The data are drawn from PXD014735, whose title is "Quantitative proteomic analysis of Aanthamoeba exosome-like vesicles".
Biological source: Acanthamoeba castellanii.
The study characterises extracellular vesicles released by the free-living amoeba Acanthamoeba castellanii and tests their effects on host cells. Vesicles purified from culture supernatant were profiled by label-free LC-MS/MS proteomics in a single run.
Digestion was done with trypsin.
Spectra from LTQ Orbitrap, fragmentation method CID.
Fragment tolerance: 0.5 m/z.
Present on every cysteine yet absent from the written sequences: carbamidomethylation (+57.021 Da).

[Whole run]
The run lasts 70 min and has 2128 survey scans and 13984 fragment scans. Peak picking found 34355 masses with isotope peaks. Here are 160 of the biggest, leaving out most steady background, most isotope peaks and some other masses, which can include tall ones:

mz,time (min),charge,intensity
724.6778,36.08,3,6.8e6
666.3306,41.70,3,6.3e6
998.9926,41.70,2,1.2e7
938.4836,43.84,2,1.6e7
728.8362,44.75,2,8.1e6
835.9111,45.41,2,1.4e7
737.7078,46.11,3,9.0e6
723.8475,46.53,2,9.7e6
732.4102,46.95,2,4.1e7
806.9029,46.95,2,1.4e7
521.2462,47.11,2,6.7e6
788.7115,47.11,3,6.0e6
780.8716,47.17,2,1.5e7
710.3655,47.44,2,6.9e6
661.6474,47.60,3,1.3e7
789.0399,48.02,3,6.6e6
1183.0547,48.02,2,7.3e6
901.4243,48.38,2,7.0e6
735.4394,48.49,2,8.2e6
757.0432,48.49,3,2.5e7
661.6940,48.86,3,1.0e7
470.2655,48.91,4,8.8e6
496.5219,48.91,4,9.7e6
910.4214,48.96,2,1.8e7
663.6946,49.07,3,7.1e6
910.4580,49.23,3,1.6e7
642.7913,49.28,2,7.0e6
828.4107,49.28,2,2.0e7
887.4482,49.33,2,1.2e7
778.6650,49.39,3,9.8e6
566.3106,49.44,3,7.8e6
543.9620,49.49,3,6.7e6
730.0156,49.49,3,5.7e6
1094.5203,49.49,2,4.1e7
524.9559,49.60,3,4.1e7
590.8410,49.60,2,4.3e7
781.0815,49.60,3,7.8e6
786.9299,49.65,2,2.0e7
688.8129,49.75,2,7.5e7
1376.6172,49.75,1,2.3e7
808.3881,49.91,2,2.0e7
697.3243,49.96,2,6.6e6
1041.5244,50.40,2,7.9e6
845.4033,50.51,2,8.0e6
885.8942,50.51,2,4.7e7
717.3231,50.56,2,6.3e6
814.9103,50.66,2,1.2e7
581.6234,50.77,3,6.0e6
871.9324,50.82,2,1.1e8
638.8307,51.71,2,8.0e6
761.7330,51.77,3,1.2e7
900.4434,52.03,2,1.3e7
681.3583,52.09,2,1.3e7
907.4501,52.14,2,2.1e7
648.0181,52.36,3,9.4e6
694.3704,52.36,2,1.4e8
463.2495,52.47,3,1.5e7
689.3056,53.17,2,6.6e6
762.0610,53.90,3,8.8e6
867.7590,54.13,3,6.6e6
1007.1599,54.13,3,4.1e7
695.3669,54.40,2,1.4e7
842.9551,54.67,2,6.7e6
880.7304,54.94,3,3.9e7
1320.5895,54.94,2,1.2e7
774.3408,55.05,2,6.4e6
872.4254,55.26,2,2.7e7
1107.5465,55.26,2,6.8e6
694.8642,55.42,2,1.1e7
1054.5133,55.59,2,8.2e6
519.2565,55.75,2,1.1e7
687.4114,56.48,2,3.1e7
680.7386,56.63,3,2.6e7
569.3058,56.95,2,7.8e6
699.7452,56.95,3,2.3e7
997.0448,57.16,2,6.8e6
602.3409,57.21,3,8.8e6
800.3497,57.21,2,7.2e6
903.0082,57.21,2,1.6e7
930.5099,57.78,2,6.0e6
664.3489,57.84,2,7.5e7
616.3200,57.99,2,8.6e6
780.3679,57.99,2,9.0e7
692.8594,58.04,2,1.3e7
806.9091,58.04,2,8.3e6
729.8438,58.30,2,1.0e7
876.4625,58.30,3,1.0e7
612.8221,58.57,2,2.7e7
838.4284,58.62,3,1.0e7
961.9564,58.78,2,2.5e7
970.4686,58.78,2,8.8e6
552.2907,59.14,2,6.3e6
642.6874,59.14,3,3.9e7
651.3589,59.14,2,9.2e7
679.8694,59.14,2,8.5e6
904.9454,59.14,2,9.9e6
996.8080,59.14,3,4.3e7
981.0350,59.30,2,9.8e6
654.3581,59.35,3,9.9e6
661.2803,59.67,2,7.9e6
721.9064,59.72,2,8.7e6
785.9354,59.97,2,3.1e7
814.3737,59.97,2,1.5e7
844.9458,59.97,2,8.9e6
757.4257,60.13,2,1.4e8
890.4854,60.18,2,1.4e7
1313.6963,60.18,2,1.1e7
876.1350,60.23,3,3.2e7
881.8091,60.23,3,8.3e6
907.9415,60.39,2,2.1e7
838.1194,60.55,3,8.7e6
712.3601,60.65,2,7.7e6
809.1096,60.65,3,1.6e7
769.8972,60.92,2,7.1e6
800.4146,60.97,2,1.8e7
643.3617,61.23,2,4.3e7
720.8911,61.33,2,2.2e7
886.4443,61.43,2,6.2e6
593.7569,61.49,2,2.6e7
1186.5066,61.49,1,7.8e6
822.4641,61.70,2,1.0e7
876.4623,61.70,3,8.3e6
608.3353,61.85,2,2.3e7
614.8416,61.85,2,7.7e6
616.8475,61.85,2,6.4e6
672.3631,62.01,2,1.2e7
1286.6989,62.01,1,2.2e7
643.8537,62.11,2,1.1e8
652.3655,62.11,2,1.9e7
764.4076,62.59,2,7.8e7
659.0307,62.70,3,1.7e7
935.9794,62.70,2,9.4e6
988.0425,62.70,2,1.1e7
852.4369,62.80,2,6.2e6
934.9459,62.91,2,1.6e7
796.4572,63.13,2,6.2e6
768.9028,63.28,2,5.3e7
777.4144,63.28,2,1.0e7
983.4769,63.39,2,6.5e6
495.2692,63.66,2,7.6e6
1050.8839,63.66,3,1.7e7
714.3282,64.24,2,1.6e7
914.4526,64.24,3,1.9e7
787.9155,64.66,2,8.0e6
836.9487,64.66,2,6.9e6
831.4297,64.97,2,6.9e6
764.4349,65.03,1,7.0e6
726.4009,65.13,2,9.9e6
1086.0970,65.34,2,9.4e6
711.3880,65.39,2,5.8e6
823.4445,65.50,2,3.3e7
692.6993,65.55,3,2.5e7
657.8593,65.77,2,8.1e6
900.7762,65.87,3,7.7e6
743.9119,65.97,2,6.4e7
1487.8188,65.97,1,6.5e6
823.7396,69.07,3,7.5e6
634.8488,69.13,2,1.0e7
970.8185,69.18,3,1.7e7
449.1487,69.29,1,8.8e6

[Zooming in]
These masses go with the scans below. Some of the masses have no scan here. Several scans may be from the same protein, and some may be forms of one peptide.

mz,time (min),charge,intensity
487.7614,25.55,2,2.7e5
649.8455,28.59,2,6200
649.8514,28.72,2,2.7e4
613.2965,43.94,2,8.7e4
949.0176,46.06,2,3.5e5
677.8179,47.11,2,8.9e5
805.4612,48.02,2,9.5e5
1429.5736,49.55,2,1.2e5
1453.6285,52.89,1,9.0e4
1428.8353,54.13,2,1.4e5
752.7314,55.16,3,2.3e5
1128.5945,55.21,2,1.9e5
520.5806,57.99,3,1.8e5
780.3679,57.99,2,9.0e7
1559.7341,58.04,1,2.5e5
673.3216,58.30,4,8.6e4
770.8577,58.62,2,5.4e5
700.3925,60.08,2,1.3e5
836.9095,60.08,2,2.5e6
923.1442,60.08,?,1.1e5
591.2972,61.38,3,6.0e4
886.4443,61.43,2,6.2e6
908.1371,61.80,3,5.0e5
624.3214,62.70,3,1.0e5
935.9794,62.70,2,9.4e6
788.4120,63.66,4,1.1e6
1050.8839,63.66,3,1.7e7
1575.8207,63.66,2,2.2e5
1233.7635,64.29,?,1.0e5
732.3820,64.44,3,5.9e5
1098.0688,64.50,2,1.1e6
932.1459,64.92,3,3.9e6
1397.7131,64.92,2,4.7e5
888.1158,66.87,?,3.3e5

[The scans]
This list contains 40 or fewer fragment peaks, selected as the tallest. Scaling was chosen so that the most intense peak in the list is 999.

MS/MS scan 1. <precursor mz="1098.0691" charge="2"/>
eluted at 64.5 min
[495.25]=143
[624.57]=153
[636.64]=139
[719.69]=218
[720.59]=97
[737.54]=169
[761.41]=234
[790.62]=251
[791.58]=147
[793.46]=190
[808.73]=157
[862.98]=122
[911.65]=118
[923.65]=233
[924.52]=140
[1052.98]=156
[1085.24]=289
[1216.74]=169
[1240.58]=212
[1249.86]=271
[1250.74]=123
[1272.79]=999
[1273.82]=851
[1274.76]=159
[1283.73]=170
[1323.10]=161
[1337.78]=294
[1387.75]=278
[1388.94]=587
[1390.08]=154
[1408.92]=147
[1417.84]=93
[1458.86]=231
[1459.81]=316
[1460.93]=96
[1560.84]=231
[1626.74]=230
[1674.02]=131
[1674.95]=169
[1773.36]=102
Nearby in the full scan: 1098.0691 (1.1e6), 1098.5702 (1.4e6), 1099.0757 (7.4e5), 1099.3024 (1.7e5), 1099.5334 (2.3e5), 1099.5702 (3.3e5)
Proposed sequence: PVQVVLTADPDFYDIFIDK
Reliability: 85%
Marked peaks:
b6: 636.64
b7-H2O: 719.69
b7: 737.54
b8-H2O: 790.62
b8: 808.73
b9: 923.65
b9 13C: 924.52
y10: 1272.79
y10 13C: 1273.82
y11: 1387.75
a13: 1417.84
y12: 1458.86
b14: 1560.84
b15: 1674.02
b15 13C: 1674.95

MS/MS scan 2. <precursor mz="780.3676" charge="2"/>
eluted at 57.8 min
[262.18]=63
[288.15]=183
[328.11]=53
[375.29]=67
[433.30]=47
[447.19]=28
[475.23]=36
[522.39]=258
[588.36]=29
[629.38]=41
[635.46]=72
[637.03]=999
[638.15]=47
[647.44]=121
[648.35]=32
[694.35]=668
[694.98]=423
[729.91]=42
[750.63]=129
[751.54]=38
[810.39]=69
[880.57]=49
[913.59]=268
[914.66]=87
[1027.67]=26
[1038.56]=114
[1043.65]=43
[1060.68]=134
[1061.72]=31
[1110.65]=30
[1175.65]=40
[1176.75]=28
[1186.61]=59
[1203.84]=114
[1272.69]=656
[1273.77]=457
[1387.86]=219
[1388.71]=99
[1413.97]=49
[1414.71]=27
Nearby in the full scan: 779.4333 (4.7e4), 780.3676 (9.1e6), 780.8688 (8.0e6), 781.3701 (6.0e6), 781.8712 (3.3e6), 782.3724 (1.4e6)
Relative to scan 1, this peptide measures about 635.40 Da lighter. Shared peaks include that scan's y10 and y11. Moved by the same mass: scan 1's b9 to 288.15 (b3 here), b15 to 1038.56 (b9 here).
Proposed sequence: TADPDFYDIFIDK
Reliability: 99%
Marked peaks:
y2: 262.18
b3: 288.15
y3: 375.29
y4: 522.39
y9(2+): 588.36
b6-H2O: 629.38
y5: 635.46
y10(2+): 637.03
b6: 647.44
b6 13C: 648.35
y11(2+): 694.35
y12(2+): 729.91
y6: 750.63
y6 13C: 751.54
b7: 810.39
y7: 913.59
y7 13C: 914.66
b9: 1038.56
y8-NH3: 1043.65
y8: 1060.68
y8 13C: 1061.72
y9: 1175.65
y9 13C: 1176.75
y10: 1272.69
y10 13C: 1273.77
y11: 1387.86
y11 13C: 1388.71

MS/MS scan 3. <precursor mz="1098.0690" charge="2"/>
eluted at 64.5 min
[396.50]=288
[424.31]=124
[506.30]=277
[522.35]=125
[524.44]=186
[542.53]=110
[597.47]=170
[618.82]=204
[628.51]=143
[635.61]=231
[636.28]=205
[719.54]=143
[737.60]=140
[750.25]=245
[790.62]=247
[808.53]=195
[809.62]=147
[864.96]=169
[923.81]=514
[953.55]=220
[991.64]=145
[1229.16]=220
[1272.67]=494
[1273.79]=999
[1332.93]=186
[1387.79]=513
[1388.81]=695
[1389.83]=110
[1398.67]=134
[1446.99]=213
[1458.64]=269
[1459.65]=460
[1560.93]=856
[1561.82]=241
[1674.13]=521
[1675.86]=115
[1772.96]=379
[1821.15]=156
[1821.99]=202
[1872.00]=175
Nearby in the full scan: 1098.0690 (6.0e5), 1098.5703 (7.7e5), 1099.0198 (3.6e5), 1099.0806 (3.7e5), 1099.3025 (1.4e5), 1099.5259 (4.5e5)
Same precursor as scan 1 and at about the same time. Recurring here: that scan's b7, b8, b9, b14, b15, y10, y11 and y12.
Proposed sequence: PVQVVLTADPDFYDIFIDK
Reliability: 99%
Marked peaks:
a4: 396.50
b4: 424.31
b5-NH3: 506.30
y4: 522.35
y5: 635.61
b6: 636.28
b7-H2O: 719.54
b7: 737.60
y6: 750.25
b8-H2O: 790.62
b8: 808.53
b9: 923.81
y10: 1272.67
y11: 1387.79
y12: 1458.64
b14: 1560.93
b14 13C: 1561.82
b15: 1674.13
b16: 1821.15
b16 13C: 1821.99

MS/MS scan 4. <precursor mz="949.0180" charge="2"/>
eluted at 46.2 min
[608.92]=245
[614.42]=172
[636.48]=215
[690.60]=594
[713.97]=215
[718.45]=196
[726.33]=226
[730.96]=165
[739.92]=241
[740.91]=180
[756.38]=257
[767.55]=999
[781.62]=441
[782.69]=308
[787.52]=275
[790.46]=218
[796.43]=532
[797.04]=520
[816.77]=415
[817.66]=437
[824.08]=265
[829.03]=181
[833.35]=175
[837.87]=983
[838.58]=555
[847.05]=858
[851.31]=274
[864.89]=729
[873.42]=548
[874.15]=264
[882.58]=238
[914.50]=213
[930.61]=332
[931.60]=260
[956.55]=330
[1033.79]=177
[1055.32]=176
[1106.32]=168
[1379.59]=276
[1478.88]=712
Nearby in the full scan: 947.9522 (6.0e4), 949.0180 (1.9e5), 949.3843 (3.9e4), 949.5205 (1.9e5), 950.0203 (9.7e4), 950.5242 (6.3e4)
Proposed sequence: TVIDNVEGKPVQVVLTAD
Reliability: 50%
Marked peaks:
a6: 614.42
b13(2+): 690.60
b14(2+): 739.92
b16(2+): 847.05
b17(2+): 882.58
b9: 956.55
b13: 1379.59
b14: 1478.88

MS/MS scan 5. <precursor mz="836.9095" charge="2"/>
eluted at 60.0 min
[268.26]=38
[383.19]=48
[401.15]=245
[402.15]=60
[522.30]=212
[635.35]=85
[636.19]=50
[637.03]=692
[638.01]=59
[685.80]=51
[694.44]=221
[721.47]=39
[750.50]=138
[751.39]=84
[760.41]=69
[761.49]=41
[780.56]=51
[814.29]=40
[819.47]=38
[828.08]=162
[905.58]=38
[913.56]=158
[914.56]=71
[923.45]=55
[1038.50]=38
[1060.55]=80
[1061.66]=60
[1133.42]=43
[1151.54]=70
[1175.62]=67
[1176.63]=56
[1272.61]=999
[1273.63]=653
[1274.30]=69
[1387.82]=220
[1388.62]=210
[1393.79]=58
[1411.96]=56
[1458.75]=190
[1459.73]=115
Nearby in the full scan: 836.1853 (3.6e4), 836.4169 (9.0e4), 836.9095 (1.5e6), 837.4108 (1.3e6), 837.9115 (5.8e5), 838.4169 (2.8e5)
Compared with scan 2, the neutral mass is about 113.08 Da heavier. The peaks in common include that scan's y6, y7, y8, y9, y10, y10(2+), y11 and y11(2+). Shifted by that mass: that scan's b3 to 401.15 (b4 here), b6 to 760.41 (b7 here), b7 to 923.45 (b8 here), b9 to 1151.54 (b10 here).
Proposed sequence: LTADPDFYDIFIDK
Reliability: 99%
Marked peaks:
b3-H2O: 268.26
b4-H2O: 383.19
b4: 401.15
b4 13C: 402.15
y4: 522.30
y5: 635.35
y10(2+): 637.03
y11(2+): 694.44
y6: 750.50
y6 13C: 751.39
b7: 760.41
b7 13C: 761.49
y13(2+): 780.56
precursor-H2O(2+): 828.08
b8-H2O: 905.58
y7: 913.56
y7 13C: 914.56
b8: 923.45
b9: 1038.50
y8: 1060.55
y8 13C: 1061.66
b10-H2O: 1133.42
b10: 1151.54
y9: 1175.62
y9 13C: 1176.63
y10: 1272.61
y10 13C: 1273.63
y11: 1387.82
b12-H2O: 1393.79
y12: 1458.75
y12 13C: 1459.73

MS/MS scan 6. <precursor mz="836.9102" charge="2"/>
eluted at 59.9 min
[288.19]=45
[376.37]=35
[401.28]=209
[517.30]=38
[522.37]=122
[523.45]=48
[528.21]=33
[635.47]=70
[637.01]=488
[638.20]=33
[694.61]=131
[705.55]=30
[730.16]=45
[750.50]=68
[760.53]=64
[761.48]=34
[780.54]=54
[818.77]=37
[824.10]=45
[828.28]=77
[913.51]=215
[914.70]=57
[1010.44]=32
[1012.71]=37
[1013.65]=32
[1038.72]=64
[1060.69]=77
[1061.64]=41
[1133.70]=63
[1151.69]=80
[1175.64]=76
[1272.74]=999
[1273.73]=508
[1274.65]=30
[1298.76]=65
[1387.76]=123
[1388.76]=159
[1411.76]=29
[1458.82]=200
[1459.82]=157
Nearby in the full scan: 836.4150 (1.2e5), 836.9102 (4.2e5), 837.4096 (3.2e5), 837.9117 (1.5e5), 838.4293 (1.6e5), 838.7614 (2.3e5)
Same precursor as scan 5 and at about the same time. Shared peaks include that scan's y8, y9, y10, y10(2+), y11, y11(2+), y12 and y13(2+).
Proposed sequence: LTADPDFYDIFIDK
Reliability: 99%
Marked peaks:
b4: 401.28
y4: 522.37
y4 13C: 523.45
y5: 635.47
y10(2+): 637.01
y11(2+): 694.61
y12(2+): 730.16
y6: 750.50
b7: 760.53
b7 13C: 761.48
y13(2+): 780.54
y7: 913.51
y7 13C: 914.70
b9: 1038.72
y8: 1060.69
y8 13C: 1061.64
b10-H2O: 1133.70
b10: 1151.69
y9: 1175.64
y10: 1272.74
y10 13C: 1273.73
b11: 1298.76
y11: 1387.76
b12: 1411.76
y12: 1458.82
y12 13C: 1459.82

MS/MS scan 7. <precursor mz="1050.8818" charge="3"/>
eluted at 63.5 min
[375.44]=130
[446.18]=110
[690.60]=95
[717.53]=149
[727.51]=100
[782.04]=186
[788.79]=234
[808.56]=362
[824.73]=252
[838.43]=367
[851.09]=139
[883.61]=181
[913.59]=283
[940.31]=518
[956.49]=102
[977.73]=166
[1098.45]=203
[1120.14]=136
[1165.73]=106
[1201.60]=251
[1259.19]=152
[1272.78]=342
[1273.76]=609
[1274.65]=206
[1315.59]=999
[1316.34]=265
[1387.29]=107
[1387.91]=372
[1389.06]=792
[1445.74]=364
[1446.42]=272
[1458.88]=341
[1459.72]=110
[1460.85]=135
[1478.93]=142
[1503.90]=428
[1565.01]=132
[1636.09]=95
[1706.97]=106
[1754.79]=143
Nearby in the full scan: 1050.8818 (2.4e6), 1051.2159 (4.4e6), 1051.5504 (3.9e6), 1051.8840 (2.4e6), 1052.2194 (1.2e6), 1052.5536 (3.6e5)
Compared with scan 1, this peptide measures about 955.50 Da heavier. The peaks in common include scan 1's y10, y11 and y12.
Proposed sequence: TVIDNVEGKPVQVVLTADPDFYDIFIDK
Reliability: 90%
Marked peaks:
y3: 375.44
b13(2+): 690.60
y7: 913.59
b18(2+): 940.31
b9: 956.49
y19(2+): 1098.45
b22(2+): 1201.60
y10: 1272.78
b24(2+): 1315.59
y11: 1387.91
b25(2+): 1389.06
b26(2+): 1445.74
y12: 1458.88
y12 13C: 1459.72
b14: 1478.93

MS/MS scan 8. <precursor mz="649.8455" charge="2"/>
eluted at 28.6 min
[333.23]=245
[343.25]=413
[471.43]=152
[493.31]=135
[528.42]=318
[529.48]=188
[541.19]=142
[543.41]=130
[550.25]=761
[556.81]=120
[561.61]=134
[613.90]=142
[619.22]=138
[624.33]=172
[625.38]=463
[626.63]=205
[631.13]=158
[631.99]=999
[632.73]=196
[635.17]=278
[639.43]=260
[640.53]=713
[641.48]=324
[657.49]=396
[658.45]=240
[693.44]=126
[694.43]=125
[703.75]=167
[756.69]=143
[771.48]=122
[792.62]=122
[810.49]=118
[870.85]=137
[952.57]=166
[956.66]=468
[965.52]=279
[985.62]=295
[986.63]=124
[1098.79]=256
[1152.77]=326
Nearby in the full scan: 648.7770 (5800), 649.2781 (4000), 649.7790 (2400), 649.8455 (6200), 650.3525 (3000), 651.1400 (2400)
Proposed sequence: TVIDNVEGKPVQ
Reliability: 90%
Marked peaks:
y3: 343.25
y4: 471.43
y9(2+): 493.31
y5: 528.42
b5: 543.41
y10(2+): 550.25
y6-H2O: 639.43
y6: 657.49
y7: 756.69
b7: 771.48
b8-H2O: 810.49
b9: 956.66
y9: 985.62
y9 13C: 986.63
y10: 1098.79
b11: 1152.77

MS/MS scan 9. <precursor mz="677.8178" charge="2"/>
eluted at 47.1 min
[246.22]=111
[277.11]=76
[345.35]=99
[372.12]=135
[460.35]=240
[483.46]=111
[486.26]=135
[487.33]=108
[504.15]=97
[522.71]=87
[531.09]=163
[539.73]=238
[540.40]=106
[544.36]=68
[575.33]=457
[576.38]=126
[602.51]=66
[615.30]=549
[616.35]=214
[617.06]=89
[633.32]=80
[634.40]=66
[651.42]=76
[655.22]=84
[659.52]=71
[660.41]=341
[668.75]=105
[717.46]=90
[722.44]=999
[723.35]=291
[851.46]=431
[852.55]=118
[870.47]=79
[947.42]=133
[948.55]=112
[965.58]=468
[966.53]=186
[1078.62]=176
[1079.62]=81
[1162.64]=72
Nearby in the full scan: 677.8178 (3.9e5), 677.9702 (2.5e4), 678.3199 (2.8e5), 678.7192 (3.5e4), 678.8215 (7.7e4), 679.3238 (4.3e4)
Proposed sequence: EFLNEFDDVAR
Reliability: 99%
Marked peaks:
y2: 246.22
b2: 277.11
y3: 345.35
y4: 460.35
y8(2+): 483.46
b4-H2O: 486.26
y9-H2O(2+): 531.09
y5: 575.33
y5 13C: 576.38
b5-H2O: 615.30
b5: 633.32
precursor-H2O(2+): 668.75
y6: 722.44
y6 13C: 723.35
y7: 851.46
y7 13C: 852.55
y8-H2O: 947.42
y8: 965.58
y8 13C: 966.53
y9: 1078.62
y9 13C: 1079.62
b10-H2O: 1162.64

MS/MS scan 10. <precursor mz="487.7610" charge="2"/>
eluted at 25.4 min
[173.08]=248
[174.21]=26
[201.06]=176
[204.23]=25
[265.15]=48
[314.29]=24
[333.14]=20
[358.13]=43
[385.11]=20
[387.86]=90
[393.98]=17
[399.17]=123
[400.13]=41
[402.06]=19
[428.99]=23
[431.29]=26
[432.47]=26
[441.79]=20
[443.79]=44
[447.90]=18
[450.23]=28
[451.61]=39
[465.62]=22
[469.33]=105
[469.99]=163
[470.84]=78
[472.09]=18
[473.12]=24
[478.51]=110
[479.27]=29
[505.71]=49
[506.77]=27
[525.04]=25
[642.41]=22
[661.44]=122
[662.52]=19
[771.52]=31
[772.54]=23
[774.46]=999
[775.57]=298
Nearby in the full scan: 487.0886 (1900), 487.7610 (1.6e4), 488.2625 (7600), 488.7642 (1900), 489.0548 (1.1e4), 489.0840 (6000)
Relative to scan 8, the neutral mass is about 324.17 Da lighter. Shared peaks include scan 8's b7. Shifted by that mass, divided by the ion's charge: that scan's y5 to 204.23 (y2 here), y9 to 661.44 (y6 here), y10 to 774.46 (y7 here), y10(2+) to 387.86 (y7(2+) here).
Proposed sequence: TVIDNVEGK
Reliability: 99%
Marked peaks:
b2: 201.06
y2: 204.23
b3: 314.29
y7(2+): 387.86
b6: 642.41
y6: 661.44
y6 13C: 662.52
b7: 771.52
y7: 774.46
y7 13C: 775.57

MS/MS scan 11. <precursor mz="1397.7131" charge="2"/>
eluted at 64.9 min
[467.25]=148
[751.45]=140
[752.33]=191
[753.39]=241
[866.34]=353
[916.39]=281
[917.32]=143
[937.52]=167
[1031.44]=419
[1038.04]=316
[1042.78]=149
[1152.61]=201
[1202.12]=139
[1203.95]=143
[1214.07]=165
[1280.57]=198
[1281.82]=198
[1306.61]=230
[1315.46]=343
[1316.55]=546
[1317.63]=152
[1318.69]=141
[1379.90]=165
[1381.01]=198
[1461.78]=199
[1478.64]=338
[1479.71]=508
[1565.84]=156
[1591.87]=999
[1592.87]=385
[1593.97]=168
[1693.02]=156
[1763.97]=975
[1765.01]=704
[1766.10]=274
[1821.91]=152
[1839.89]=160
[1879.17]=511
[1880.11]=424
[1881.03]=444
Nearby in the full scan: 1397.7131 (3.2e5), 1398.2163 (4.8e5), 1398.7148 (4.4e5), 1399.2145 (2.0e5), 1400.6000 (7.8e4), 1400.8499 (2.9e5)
Compared with scan 7, the neutral mass is about 356.21 Da lighter. Recurring here: scan 7's b24(2+). Shifted by that mass: that scan's y10 to 916.39 (y7 here), y11 to 1031.44 (y8 here).
Proposed sequence: TVIDNVEGKPVQVVLTADPDFYDIF
Reliability: 90%
Marked peaks:
b7-H2O: 753.39
y7: 916.39
y7 13C: 917.32
y8: 1031.44
b11: 1152.61
b12: 1280.57
b24(2+): 1315.46
y11: 1316.55
y11 13C: 1317.63
b13: 1379.90
b14-NH3: 1461.78
b15: 1591.87
b15 13C: 1592.87
b16: 1693.02
b17: 1763.97
b17 13C: 1765.01
y16-NH3: 1821.91
b18: 1879.17
b18 13C: 1880.11

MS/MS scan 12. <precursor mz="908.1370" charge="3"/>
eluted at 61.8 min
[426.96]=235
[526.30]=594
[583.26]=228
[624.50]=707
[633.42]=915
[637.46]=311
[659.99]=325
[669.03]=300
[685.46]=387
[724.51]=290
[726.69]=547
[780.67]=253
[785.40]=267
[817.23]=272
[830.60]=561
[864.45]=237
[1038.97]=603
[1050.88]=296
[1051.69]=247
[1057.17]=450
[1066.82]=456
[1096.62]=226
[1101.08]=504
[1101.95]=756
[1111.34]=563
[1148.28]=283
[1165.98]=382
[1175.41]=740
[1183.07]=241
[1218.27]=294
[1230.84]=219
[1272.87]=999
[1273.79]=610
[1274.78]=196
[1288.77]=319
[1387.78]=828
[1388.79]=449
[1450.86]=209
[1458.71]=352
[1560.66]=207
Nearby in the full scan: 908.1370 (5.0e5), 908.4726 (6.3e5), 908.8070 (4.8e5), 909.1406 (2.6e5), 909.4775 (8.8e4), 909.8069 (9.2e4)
Relative to scan 7, this peptide measures about 428.23 Da lighter. The peaks in common include that scan's y10, y11 and y12. Moved by the same mass, divided by the ion's charge: that scan's b14 to 1050.88 (b10 here), b24(2+) to 1101.08 (b20(2+) here).
Proposed sequence: NVEGKPVQVVLTADPDFYDIFIDK
Reliability: 90%
Marked peaks:
b8(2+): 426.96
b10(2+): 526.30
b7: 724.51
y13(2+): 780.67
y23-H2O(3+): 864.45
b10: 1050.88
b10 13C: 1051.69
b20(2+): 1101.08
y10: 1272.87
y10 13C: 1273.79
b23(2+): 1288.77
y11: 1387.78
y11 13C: 1388.79
b14: 1450.86
y12: 1458.71

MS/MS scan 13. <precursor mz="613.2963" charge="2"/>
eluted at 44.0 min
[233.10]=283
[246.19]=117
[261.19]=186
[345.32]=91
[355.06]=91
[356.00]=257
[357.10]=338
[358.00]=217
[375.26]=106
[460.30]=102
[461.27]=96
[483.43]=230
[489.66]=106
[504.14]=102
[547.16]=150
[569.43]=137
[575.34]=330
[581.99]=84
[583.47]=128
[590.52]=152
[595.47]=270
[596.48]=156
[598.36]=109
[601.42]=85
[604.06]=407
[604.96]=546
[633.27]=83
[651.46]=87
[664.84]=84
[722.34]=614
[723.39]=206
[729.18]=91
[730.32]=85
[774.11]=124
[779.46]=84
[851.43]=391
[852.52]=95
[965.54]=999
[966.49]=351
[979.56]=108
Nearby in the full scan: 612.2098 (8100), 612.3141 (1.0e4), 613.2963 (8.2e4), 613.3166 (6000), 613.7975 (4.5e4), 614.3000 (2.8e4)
Compared with scan 9, the neutral mass is about 129.04 Da lighter. Shared peaks include that scan's y2, y3, y4, y5, y6, y7, y8 and y8(2+). Shifted by that mass: scan 9's b5 to 504.14 (b4 here).
Proposed sequence: FLNEFDDVAR
Reliability: 99%
Marked peaks:
a2: 233.10
y2: 246.19
b2: 261.19
y3: 345.32
b3: 375.26
y4: 460.30
y8(2+): 483.43
b4: 504.14
y5: 575.34
precursor-H2O(2+): 604.06
b5-H2O: 633.27
b5: 651.46
y6: 722.34
y6 13C: 723.39
y7: 851.43
y7 13C: 852.52
y8: 965.54
y8 13C: 966.49

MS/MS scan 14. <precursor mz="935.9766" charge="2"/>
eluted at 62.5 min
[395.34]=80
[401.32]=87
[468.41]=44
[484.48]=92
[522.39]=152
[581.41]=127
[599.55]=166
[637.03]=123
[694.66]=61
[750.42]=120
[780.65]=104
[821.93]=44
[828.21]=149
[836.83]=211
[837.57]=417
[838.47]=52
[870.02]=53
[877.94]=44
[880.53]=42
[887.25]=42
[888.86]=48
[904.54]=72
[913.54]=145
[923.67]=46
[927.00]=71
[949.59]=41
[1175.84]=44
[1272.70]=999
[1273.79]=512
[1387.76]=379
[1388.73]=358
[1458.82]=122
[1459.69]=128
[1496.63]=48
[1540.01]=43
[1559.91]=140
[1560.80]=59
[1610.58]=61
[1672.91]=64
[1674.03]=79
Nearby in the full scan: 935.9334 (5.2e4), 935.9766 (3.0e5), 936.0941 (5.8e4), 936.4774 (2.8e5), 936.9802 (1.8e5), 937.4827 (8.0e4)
Compared with scan 6, the neutral mass is about 198.13 Da heavier. Shared peaks include that scan's y7, y9, y10, y10(2+), y11, y11(2+), y12 and y13(2+). Shifted by that mass: scan 6's b4 to 599.55 (b6 here).
Proposed sequence: VVLTADPDFYDIFIDK
Reliability: 99%
Marked peaks:
b4-H2O: 395.34
b5: 484.48
y4: 522.39
b6-H2O: 581.41
b6: 599.55
y10(2+): 637.03
y11(2+): 694.66
y6: 750.42
y13(2+): 780.65
y14-H2O(2+): 828.21
y14(2+): 836.83
y7: 913.54
precursor-H2O(2+): 927.00
y9: 1175.84
y10: 1272.70
y10 13C: 1273.79
y11: 1387.76
y11 13C: 1388.73
y12: 1458.82
y12 13C: 1459.69
y13: 1559.91
y13 13C: 1560.80
y14: 1672.91
y14 13C: 1674.03

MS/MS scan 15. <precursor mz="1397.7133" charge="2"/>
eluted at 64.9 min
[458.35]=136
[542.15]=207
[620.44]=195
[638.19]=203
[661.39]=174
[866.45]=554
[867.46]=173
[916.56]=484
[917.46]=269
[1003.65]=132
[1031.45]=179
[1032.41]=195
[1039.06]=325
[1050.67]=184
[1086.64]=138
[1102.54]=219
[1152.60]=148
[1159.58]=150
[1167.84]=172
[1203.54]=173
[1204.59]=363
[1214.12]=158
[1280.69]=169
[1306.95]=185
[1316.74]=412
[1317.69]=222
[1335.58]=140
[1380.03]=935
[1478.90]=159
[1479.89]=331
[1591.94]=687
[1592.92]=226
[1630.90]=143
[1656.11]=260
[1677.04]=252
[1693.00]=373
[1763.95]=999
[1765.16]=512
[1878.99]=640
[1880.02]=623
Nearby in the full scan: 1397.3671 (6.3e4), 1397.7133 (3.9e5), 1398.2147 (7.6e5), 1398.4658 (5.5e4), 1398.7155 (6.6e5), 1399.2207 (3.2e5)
Same precursor as scan 11 and at about the same time. Recurring here: that scan's b13, b15, b16, b17, b18, y7, y8 and y11.
Proposed sequence: TVIDNVEGKPVQVVLTADPDFYDIF
Reliability: 90%
Marked peaks:
y7: 916.56
y7 13C: 917.46
y18-H2O(2+): 1003.65
y8: 1031.45
y9: 1102.54
b11: 1152.60
y10: 1203.54
b12: 1280.69
y11: 1316.74
y11 13C: 1317.69
b13: 1380.03
b14: 1478.90
b15: 1591.94
b15 13C: 1592.92
b16: 1693.00
b17: 1763.95
b18: 1878.99
b18 13C: 1880.02

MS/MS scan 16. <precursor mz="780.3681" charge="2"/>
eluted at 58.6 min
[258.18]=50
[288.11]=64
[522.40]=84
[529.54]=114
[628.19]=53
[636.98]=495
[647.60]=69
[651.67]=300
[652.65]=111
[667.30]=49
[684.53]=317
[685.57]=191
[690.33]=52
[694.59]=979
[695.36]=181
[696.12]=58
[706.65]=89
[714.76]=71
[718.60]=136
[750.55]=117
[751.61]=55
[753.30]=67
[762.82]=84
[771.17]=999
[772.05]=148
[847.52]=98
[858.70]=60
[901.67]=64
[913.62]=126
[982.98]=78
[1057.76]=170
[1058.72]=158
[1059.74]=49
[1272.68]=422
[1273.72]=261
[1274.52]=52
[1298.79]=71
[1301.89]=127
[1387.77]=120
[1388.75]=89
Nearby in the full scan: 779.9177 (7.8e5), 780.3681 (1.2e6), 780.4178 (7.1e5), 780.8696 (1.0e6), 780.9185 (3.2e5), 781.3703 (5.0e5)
Same precursor as scan 2. The peaks in common include scan 2's b3, y4, y6, y7, y10, y10(2+), y11 and y11(2+).
Proposed sequence: TADPDFYDIFIDK
Reliability: 99%
Marked peaks:
b3: 288.11
y4: 522.40
y10(2+): 636.98
y11(2+): 694.59
y6: 750.55
y6 13C: 751.61
precursor-H2O(2+): 771.17
y7: 913.62
y10: 1272.68
y10 13C: 1273.72
b11: 1298.79
y11: 1387.77
y11 13C: 1388.75

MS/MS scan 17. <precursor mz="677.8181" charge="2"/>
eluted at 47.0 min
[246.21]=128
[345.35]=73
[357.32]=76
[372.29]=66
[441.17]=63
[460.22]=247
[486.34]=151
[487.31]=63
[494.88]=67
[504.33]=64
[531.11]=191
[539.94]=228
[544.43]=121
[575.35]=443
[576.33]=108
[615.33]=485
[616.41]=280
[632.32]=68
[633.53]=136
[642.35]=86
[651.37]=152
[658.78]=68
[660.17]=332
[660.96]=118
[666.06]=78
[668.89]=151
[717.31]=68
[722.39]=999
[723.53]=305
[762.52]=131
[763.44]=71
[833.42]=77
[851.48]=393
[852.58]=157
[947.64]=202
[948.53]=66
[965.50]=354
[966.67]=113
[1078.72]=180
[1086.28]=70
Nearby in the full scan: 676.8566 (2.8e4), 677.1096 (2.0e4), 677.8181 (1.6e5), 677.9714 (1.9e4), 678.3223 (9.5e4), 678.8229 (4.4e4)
The same precursor as scan 9 and at about the same time. Recurring here: scan 9's y2, y3, y4, y5, y6, y7, y8 and y9.
Proposed sequence: EFLNEFDDVAR
Reliability: 99%
Marked peaks:
y2: 246.21
y3: 345.35
b3-H2O: 372.29
y4: 460.22
b4-H2O: 486.34
b4: 504.33
y9(2+): 539.94
y5: 575.35
y5 13C: 576.33
b5-H2O: 615.33
precursor-H2O(2+): 668.89
y6: 722.39
y6 13C: 723.53
b6-H2O: 762.52
y7-H2O: 833.42
y7: 851.48
y7 13C: 852.58
y8: 965.50
y8 13C: 966.67
y9: 1078.72

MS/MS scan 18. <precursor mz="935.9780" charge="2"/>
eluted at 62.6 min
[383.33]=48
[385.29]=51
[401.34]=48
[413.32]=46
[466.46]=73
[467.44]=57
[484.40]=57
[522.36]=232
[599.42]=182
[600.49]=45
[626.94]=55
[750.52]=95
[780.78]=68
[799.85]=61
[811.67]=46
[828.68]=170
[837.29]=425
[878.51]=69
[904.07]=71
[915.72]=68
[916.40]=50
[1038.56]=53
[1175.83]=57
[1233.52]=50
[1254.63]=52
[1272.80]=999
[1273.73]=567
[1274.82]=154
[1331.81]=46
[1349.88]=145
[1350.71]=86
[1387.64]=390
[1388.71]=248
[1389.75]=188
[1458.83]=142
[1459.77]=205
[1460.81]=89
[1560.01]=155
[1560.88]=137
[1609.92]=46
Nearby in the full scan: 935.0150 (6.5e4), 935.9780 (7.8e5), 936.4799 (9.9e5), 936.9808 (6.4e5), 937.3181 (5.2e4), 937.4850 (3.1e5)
The same precursor as scan 14 and at about the same time. The peaks in common include that scan's y6, y9, y10, y11, y12, y13, y13(2+) and y14(2+).
Proposed sequence: VVLTADPDFYDIFIDK
Reliability: 99%
Marked peaks:
a4: 385.29
b4: 413.32
b5-H2O: 466.46
b5: 484.40
y4: 522.36
b6: 599.42
b6 13C: 600.49
y6: 750.52
y13(2+): 780.78
b8: 811.67
y14(2+): 837.29
y9: 1175.83
y10-H2O: 1254.63
y10: 1272.80
y10 13C: 1273.73
b12-H2O: 1331.81
b12: 1349.88
b12 13C: 1350.71
y11: 1387.64
y11 13C: 1388.71
y12: 1458.83
y13: 1560.01
y13 13C: 1560.88
b14: 1609.92

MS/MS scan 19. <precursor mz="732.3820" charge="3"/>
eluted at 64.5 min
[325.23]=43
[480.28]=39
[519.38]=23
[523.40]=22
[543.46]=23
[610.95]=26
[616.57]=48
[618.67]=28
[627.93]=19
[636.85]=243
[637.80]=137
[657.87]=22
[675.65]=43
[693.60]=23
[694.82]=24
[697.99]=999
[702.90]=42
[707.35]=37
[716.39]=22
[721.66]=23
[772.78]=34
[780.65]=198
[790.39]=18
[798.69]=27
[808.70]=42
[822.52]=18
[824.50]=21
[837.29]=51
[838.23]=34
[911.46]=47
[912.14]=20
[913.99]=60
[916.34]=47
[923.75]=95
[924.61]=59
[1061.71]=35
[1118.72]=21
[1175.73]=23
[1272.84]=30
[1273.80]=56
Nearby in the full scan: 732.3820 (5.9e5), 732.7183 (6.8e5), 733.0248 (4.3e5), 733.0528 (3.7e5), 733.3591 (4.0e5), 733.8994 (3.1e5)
The same neutral mass as scan 1, in a different charge state and at about the same time. Shared peaks include scan 1's b8, b9 and y10.
Proposed sequence: PVQVVLTADPDFYDIFIDK
Reliability: 65%
Marked peaks:
b3: 325.23
b5: 523.40
y10(2+): 636.85
y13(2+) or a8: 780.65
b8: 808.70
y14(2+): 837.29
b9: 923.75
b9 13C: 924.61
b11-NH3: 1118.72
y9: 1175.73
y10: 1272.84

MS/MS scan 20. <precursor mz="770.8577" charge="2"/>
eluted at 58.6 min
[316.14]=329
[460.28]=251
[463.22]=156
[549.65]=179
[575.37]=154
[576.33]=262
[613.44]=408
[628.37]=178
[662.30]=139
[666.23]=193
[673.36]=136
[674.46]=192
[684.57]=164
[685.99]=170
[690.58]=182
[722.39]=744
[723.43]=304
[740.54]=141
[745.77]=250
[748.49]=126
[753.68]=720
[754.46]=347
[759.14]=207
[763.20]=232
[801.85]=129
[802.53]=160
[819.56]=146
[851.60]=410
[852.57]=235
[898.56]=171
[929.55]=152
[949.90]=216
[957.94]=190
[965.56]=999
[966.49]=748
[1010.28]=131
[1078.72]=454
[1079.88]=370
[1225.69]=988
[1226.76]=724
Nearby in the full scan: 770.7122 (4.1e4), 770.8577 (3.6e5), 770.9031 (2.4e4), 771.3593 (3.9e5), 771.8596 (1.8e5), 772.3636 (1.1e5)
Relative to scan 17, the neutral mass is about 186.08 Da heavier. Recurring here: scan 17's y4, y5, y6, y7, y8 and y9. Moved by the same mass: that scan's b4 to 690.58 (b5 here).
Proposed sequence: WEFLNEFDDVAR
Reliability: 99%
Marked peaks:
b2: 316.14
y4: 460.28
b3: 463.22
y5: 575.37
b4: 576.33
y10(2+): 613.44
b5-NH3: 673.36
b5: 690.58
y6: 722.39
y6 13C: 723.43
b6: 819.56
y7: 851.60
y7 13C: 852.57
y8: 965.56
y9: 1078.72
y9 13C: 1079.88
y10: 1225.69
y10 13C: 1226.76

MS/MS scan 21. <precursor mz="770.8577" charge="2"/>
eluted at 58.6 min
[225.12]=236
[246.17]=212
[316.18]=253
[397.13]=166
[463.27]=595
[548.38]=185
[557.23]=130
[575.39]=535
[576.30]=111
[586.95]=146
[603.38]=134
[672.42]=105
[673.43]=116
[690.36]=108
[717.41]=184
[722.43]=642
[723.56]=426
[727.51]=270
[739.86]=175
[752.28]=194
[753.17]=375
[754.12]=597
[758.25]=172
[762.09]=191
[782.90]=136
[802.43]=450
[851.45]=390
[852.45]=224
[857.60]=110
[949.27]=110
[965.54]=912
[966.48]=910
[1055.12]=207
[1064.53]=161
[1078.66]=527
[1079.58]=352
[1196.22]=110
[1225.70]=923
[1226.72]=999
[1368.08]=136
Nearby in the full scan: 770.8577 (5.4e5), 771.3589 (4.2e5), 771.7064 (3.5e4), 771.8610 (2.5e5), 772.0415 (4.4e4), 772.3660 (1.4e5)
Same precursor as scan 20 and at about the same time. Shared peaks include that scan's b3, b5, y5, y6, y7, y8, y9 and y10.
Proposed sequence: WEFLNEFDDVAR
Reliability: 99%
Marked peaks:
y2: 246.17
b2: 316.18
b3: 463.27
a4: 548.38
y5: 575.39
b5-H2O: 672.42
b5-NH3: 673.43
b5: 690.36
y6: 722.43
precursor-H2O(2+): 762.09
b6-NH3: 802.43
y7: 851.45
y7 13C: 852.45
y8: 965.54
b8-NH3: 1064.53
y9: 1078.66
y9 13C: 1079.58
y10: 1225.70

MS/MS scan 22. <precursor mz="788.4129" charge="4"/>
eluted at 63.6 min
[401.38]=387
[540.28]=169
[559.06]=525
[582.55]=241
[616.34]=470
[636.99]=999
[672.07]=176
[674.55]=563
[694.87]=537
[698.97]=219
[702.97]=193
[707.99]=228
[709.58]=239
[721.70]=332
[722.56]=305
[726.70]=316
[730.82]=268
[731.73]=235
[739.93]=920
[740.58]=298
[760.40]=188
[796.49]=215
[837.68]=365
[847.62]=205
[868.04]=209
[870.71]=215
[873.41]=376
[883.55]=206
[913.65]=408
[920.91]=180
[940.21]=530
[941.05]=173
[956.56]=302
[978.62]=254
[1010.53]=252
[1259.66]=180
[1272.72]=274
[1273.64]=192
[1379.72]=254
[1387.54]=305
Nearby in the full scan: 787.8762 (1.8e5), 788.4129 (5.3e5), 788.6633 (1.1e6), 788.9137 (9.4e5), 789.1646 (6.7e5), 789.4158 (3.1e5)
The same neutral mass as scan 7, in a different charge state and at about the same time. Recurring here: scan 7's b9, b18(2+), y7, y10 and y11.
Proposed sequence: TVIDNVEGKPVQVVLTADPDFYDIFIDK
Reliability: 90%
Marked peaks:
y10(2+): 636.99
b14(2+): 739.93
b15(2+): 796.49
y7: 913.65
b18(2+): 940.21
b9: 956.56
y10: 1272.72
y10 13C: 1273.64
b13: 1379.72
y11: 1387.54

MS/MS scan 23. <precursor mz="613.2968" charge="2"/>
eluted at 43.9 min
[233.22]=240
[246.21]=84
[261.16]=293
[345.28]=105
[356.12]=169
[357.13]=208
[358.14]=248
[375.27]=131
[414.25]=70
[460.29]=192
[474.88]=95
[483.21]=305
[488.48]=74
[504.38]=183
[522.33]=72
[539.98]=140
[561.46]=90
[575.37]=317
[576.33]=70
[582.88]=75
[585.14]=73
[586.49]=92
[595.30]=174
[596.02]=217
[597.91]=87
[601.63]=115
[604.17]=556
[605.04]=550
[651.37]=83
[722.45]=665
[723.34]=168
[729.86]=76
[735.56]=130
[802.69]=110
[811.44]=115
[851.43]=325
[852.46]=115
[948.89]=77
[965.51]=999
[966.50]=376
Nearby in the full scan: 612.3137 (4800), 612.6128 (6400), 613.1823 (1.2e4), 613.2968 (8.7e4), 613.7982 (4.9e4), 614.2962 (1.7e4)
The same precursor as scan 13 and at about the same time. Shared peaks include scan 13's y2, y3, y4, y5, y6, y7, y8 and y8(2+).
Proposed sequence: FLNEFDDVAR
Reliability: 99%
Marked peaks:
a2: 233.22
y2: 246.21
b2: 261.16
y3: 345.28
b3-NH3: 358.14
b3: 375.27
y4: 460.29
y8(2+): 483.21
b4: 504.38
y9(2+): 539.98
y5: 575.37
y5 13C: 576.33
precursor-H2O(2+): 604.17
b5: 651.37
y6: 722.45
y6 13C: 723.34
y7: 851.43
y7 13C: 852.46
y8: 965.51
y8 13C: 966.50

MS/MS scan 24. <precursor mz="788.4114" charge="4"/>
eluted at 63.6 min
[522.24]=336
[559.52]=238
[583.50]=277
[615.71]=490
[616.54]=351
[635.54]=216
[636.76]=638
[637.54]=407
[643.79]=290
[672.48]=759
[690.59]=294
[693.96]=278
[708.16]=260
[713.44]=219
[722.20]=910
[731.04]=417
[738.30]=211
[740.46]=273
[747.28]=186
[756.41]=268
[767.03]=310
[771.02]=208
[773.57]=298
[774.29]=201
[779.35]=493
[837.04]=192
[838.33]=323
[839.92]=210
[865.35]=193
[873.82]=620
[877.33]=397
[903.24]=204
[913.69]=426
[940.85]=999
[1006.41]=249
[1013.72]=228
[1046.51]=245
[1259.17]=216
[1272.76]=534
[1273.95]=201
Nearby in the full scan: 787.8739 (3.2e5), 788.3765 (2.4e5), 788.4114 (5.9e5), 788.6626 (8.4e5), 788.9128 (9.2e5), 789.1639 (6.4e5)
The same neutral mass as scan 7, at another charge and at about the same time. The peaks in common include that scan's b13(2+), y7 and y10.
Proposed sequence: TVIDNVEGKPVQVVLTADPDFYDIFIDK
Reliability: 90%
Marked peaks:
y4: 522.24
y5: 635.54
b13(2+): 690.59
b14-H2O(2+): 731.04
y14(2+): 837.04
b16-H2O(2+): 838.33
b17-H2O(2+): 873.82
y7: 913.69
b20(2+): 1046.51
y10: 1272.76
y10 13C: 1273.95

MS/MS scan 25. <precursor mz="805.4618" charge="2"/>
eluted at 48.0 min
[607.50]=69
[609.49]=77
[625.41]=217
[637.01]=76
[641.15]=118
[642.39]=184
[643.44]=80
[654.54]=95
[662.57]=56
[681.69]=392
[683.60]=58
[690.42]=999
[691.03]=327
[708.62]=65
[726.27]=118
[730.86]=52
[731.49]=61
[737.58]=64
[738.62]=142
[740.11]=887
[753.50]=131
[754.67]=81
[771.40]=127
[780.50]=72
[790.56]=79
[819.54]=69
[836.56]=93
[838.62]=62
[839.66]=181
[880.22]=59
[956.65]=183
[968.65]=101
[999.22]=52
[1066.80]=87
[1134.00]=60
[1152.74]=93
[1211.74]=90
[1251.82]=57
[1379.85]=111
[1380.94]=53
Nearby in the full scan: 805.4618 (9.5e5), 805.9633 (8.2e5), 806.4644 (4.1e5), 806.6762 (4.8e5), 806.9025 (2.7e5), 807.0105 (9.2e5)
Relative to scan 8, the neutral mass is about 311.23 Da heavier. The peaks in common include that scan's b7, b9 and b11. Shifted by that mass: scan 8's y3 to 654.54 (y6 here), y5 to 839.66 (y8 here), y6 to 968.65 (y9 here).
Proposed sequence: TVIDNVEGKPVQVVL
Reliability: 99%
Marked peaks:
b6-NH3: 625.41
b12(2+): 641.15
b6: 642.39
b6 13C: 643.44
y6: 654.54
b13-H2O(2+): 681.69
b13(2+): 690.42
b14(2+): 740.11
b7-H2O: 753.50
b7-H2O 13C: 754.67
b7: 771.40
y8: 839.66
b9: 956.65
y9: 968.65
b11: 1152.74
b13: 1379.85
b13 13C: 1380.94

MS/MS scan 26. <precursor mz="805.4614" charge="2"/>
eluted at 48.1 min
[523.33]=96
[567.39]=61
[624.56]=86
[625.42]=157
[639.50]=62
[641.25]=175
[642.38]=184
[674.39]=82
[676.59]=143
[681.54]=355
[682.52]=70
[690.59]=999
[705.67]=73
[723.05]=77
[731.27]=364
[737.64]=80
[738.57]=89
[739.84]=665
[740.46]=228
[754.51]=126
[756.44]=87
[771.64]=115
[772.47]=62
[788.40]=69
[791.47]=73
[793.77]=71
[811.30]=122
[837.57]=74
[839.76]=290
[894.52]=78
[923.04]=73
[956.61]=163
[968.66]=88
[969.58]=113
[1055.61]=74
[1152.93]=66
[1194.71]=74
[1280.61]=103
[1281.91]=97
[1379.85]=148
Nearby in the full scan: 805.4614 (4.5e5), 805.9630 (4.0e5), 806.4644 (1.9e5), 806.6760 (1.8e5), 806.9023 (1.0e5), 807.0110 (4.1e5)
The same precursor as scan 25 and at about the same time. Shared peaks include scan 25's b7, b9, b11, b13, b13(2+), b14(2+), y8 and y9.
Proposed sequence: TVIDNVEGKPVQVVL
Reliability: 99%
Marked peaks:
b6-H2O: 624.56
b6-NH3: 625.42
b6: 642.38
b13-H2O(2+): 681.54
b13(2+): 690.59
y13(2+): 705.67
b14-H2O(2+): 731.27
b14(2+): 739.84
b7-NH3: 754.51
b7: 771.64
b7 13C: 772.47
y8: 839.76
b9: 956.61
y9: 968.66
b11: 1152.93
b12: 1280.61
b13: 1379.85

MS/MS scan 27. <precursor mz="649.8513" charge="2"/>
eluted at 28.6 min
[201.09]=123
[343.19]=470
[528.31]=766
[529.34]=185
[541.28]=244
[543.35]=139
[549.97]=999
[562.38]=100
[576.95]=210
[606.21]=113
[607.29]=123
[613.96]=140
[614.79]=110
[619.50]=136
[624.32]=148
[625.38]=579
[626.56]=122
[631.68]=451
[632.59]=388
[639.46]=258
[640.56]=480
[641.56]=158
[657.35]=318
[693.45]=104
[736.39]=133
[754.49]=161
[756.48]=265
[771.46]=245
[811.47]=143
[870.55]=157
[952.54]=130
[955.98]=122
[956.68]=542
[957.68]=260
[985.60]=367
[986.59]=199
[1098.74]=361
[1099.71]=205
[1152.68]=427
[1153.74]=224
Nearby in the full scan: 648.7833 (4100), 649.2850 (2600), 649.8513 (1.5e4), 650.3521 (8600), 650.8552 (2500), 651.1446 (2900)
The same precursor as scan 8 and at about the same time. The peaks in common include scan 8's b11, y3, y5, y6, y7, y9, y10 and y10(2+).
Proposed sequence: TVIDNVEGKPVQ
Reliability: 99%
Marked peaks:
b2: 201.09
y3: 343.19
y5: 528.31
y5 13C: 529.34
b5: 543.35
y10(2+): 549.97
b11(2+): 576.95
b6-H2O: 624.32
b6-NH3: 625.38
b6-NH3 13C: 626.56
y6-H2O: 639.46
precursor-H2O(2+): 640.56
y6: 657.35
b7-NH3: 754.49
y7: 756.48
b7: 771.46
b8-NH3: 811.47
y8: 870.55
b9: 956.68
b9 13C: 957.68
y9: 985.60
y9 13C: 986.59
y10: 1098.74
y10 13C: 1099.71
b11: 1152.68
b11 13C: 1153.74

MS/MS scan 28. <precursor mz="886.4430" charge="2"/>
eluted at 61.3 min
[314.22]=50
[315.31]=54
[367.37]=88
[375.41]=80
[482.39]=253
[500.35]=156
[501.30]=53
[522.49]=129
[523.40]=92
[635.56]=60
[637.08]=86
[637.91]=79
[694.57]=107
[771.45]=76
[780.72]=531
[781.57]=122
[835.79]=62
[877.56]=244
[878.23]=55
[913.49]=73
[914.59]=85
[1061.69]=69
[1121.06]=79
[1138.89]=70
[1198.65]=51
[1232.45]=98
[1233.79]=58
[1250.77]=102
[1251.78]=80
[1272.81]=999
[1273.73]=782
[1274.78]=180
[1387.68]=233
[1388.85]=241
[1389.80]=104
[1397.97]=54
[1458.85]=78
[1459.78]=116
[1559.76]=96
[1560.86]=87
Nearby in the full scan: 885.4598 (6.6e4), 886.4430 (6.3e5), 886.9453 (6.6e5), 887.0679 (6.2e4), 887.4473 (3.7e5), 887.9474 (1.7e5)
Against scan 6, the neutral mass is about 99.07 Da heavier. Recurring here: scan 6's y4, y5, y7, y10, y10(2+), y11, y12 and y13(2+). Shifted by that mass: that scan's b4 to 500.35 (b5 here), b10 to 1250.77 (b11 here), b11 to 1397.97 (b12 here).
Proposed sequence: VLTADPDFYDIFIDK
Reliability: 99%
Marked peaks:
b3: 314.22
b4-H2O: 367.37
y3: 375.41
b5-H2O: 482.39
b5: 500.35
b5 13C: 501.30
y4: 522.49
y5: 635.56
y10(2+): 637.08
y11(2+) or b7-H2O: 694.57
y13-H2O(2+): 771.45
y13(2+): 780.72
precursor-H2O(2+): 877.56
y7: 913.49
b11-NH3: 1233.79
b11: 1250.77
b11 13C: 1251.78
y10: 1272.81
y10 13C: 1273.73
y11: 1387.68
y11 13C: 1388.85
b12: 1397.97
y12: 1458.85
y13: 1559.76
y13 13C: 1560.86

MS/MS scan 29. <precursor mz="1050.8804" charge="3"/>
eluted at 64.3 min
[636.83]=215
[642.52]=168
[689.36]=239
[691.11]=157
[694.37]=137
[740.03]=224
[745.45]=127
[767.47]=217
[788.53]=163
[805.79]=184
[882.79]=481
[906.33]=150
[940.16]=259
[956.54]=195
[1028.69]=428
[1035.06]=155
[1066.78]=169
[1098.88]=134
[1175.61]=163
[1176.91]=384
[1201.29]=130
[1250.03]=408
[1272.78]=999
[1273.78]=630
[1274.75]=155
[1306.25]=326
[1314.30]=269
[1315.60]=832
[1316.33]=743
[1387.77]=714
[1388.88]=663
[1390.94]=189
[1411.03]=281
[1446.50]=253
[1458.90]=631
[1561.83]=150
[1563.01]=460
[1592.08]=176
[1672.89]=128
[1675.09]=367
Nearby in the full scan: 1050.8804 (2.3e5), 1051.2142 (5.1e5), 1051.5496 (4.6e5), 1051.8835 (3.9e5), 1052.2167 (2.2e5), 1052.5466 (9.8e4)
Same neutral mass as scan 22, in a different charge state. Recurring here: that scan's b9, b14(2+), b18(2+), y10, y10(2+) and y11.
Proposed sequence: TVIDNVEGKPVQVVLTADPDFYDIFIDK
Reliability: 90%
Marked peaks:
y10(2+): 636.83
b6: 642.52
y11(2+): 694.37
b14(2+): 740.03
b17(2+): 882.79
b18(2+): 940.16
b9: 956.54
y9: 1175.61
b22(2+): 1201.29
b23-H2O(2+): 1250.03
y10: 1272.78
y10 13C: 1273.78
b24-H2O(2+): 1306.25
b24(2+): 1315.60
y11: 1387.77
y12: 1458.90
b15: 1592.08
y14: 1672.89

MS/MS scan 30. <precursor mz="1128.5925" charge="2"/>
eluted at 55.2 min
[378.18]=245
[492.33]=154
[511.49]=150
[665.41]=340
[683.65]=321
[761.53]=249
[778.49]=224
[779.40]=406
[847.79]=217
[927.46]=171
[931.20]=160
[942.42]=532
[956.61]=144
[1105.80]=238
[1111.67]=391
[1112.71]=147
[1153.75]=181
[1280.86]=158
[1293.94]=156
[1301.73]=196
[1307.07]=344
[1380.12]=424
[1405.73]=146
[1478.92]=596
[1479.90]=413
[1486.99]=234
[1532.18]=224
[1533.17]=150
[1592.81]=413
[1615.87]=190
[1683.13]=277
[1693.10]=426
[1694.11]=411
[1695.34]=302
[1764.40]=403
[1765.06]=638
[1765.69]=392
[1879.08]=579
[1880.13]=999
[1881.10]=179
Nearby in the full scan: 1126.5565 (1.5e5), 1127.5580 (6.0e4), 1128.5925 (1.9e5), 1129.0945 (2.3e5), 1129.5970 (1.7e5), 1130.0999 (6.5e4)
Compared with scan 11, the neutral mass is about 538.24 Da lighter. Shared peaks include scan 11's b12, b16 and b18. Moved by the same mass: that scan's y7 to 378.18 (y3 here), y11 to 778.49 (y7 here).
Proposed sequence: TVIDNVEGKPVQVVLTADPDF
Reliability: 90%
Marked peaks:
y3: 378.18
y6: 665.41
y7: 778.49
b18-H2O(2+): 931.20
b9: 956.61
b12: 1280.86
b14: 1478.92
b14 13C: 1479.90
b16: 1693.10
b16 13C: 1694.11
b18: 1879.08

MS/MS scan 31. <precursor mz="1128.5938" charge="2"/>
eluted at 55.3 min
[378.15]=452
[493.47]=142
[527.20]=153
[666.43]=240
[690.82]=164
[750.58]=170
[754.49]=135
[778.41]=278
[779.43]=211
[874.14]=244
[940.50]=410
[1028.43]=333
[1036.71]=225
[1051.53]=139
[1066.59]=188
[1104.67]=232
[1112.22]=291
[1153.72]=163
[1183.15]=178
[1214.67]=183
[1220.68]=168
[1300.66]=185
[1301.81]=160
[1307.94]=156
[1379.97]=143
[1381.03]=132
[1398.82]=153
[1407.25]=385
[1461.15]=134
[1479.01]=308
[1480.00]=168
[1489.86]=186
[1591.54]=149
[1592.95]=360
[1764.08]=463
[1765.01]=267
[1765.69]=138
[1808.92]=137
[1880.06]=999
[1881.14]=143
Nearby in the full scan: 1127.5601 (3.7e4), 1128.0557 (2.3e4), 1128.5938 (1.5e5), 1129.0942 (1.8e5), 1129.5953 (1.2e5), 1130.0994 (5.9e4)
The same precursor as scan 30 and at about the same time. Shared peaks include that scan's b14, y3 and y7.
Proposed sequence: TVIDNVEGKPVQVVLTADPDF
Reliability: 90%
Marked peaks:
y3: 378.15
y4: 493.47
b7-NH3: 754.49
y7: 778.41
b18(2+): 940.50
y19(2+): 1028.43
b10-NH3: 1036.71
y10: 1104.67
y12: 1300.66
y12 13C: 1301.81
b13: 1379.97
b13 13C: 1381.03
b14: 1479.01
b14 13C: 1480.00
b17: 1764.08
b17 13C: 1765.01

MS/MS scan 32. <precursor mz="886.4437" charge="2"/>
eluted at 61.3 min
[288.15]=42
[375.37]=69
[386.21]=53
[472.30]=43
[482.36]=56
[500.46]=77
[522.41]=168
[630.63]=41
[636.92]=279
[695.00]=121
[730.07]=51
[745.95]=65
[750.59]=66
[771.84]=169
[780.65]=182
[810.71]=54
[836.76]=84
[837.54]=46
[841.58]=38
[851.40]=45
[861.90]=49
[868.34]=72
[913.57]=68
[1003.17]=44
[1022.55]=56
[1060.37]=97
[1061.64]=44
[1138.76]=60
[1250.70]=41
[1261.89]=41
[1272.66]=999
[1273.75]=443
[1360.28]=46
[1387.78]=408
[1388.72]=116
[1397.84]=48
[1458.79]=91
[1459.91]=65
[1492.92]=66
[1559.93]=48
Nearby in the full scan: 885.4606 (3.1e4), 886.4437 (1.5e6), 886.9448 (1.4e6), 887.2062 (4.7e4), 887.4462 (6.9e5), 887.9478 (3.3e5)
The same precursor as scan 28 and at about the same time. The peaks in common include that scan's y4, y7, y10, y10(2+), y11, y12, y13 and y13(2+).
Proposed sequence: VLTADPDFYDIFIDK
Reliability: 99%
Marked peaks:
y3: 375.37
a5: 472.30
b5-H2O: 482.36
b5: 500.46
y4: 522.41
y10(2+): 636.92
y12(2+): 730.07
y6: 750.59
y13-H2O(2+) or y13-NH3(2+): 771.84
y13(2+): 780.65
y14(2+): 836.76
b8-H2O: 841.58
y7: 913.57
b9: 1022.55
b11: 1250.70
y10: 1272.66
y10 13C: 1273.75
y11: 1387.78
y11 13C: 1388.72
b12: 1397.84
y12: 1458.79
y12 13C: 1459.91
b13-H2O: 1492.92
y13: 1559.93

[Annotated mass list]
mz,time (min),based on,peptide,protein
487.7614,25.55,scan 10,TVIDNVEGK,Inosineuridine preferring nucleoside hydrolase family protein (L8GG65)
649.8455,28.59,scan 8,TVIDNVEGKPVQ,Inosineuridine preferring nucleoside hydrolase family protein (L8GG65)
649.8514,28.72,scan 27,TVIDNVEGKPVQ,Inosineuridine preferring nucleoside hydrolase family protein (L8GG65)
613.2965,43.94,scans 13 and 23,FLNEFDDVAR,Inosineuridine preferring nucleoside hydrolase family protein (L8GG65)
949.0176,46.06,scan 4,TVIDNVEGKPVQVVLTAD (uncertain),"Inosineuridine preferring nucleoside hydrolase family protein (L8GG65), if the peptide is right"
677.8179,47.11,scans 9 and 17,EFLNEFDDVAR,Inosineuridine preferring nucleoside hydrolase family protein (L8GG65)
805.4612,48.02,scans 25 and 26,TVIDNVEGKPVQVVL,Inosineuridine preferring nucleoside hydrolase family protein (L8GG65)
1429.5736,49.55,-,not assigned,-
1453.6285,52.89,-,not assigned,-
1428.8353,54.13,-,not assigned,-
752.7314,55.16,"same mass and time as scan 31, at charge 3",TVIDNVEGKPVQVVLTADPDF,Inosineuridine preferring nucleoside hydrolase family protein (L8GG65)
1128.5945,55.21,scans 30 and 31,TVIDNVEGKPVQVVLTADPDF,Inosineuridine preferring nucleoside hydrolase family protein (L8GG65)
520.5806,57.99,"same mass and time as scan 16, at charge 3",TADPDFYDIFIDK,Inosineuridine preferring nucleoside hydrolase family protein (L8GG65)
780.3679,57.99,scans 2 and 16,TADPDFYDIFIDK,Inosineuridine preferring nucleoside hydrolase family protein (L8GG65)
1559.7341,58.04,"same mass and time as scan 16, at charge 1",TADPDFYDIFIDK,Inosineuridine preferring nucleoside hydrolase family protein (L8GG65)
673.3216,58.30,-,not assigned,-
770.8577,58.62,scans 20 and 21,WEFLNEFDDVAR,Inosineuridine preferring nucleoside hydrolase family protein (L8GG65)
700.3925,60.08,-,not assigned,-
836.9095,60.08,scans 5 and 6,LTADPDFYDIFIDK,Inosineuridine preferring nucleoside hydrolase family protein (L8GG65)
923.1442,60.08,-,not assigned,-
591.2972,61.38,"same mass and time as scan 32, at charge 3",VLTADPDFYDIFIDK,Inosineuridine preferring nucleoside hydrolase family protein (L8GG65)
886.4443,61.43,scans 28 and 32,VLTADPDFYDIFIDK,Inosineuridine preferring nucleoside hydrolase family protein (L8GG65)
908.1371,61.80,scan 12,NVEGKPVQVVLTADPDFYDIFIDK,Inosineuridine preferring nucleoside hydrolase family protein (L8GG65)
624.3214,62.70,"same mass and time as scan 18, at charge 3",VVLTADPDFYDIFIDK,Inosineuridine preferring nucleoside hydrolase family protein (L8GG65)
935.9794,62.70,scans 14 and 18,VVLTADPDFYDIFIDK,Inosineuridine preferring nucleoside hydrolase family protein (L8GG65)
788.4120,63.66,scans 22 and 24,TVIDNVEGKPVQVVLTADPDFYDIFIDK,Inosineuridine preferring nucleoside hydrolase family protein (L8GG65)
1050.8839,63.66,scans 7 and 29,TVIDNVEGKPVQVVLTADPDFYDIFIDK,Inosineuridine preferring nucleoside hydrolase family protein (L8GG65)
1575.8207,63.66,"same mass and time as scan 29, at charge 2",TVIDNVEGKPVQVVLTADPDFYDIFIDK,Inosineuridine preferring nucleoside hydrolase family protein (L8GG65)
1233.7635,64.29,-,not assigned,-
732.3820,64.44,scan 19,PVQVVLTADPDFYDIFIDK (uncertain),"Inosineuridine preferring nucleoside hydrolase family protein (L8GG65), if the peptide is right"
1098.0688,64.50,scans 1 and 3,PVQVVLTADPDFYDIFIDK,Inosineuridine preferring nucleoside hydrolase family protein (L8GG65)
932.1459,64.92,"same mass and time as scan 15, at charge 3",TVIDNVEGKPVQVVLTADPDFYDIF,Inosineuridine preferring nucleoside hydrolase family protein (L8GG65)
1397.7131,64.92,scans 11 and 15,TVIDNVEGKPVQVVLTADPDFYDIF,Inosineuridine preferring nucleoside hydrolase family protein (L8GG65)
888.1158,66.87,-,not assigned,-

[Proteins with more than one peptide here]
- Scans 1, 2, 3, 5, 6, 7, 8, 9, 10, 11, 12, 13, 14, 15, 16, 17, 18, 20, 21, 22, 23, 24, 25, 26, 27, 28, 29, 30, 31 and 32: 15 peptides of Inosineuridine preferring nucleoside hydrolase family protein (ACA1_101060, L8GG65). These scans cover residues 234-245 and 306-333 of its 340 residues. Scans 4 and 19 may belong here too.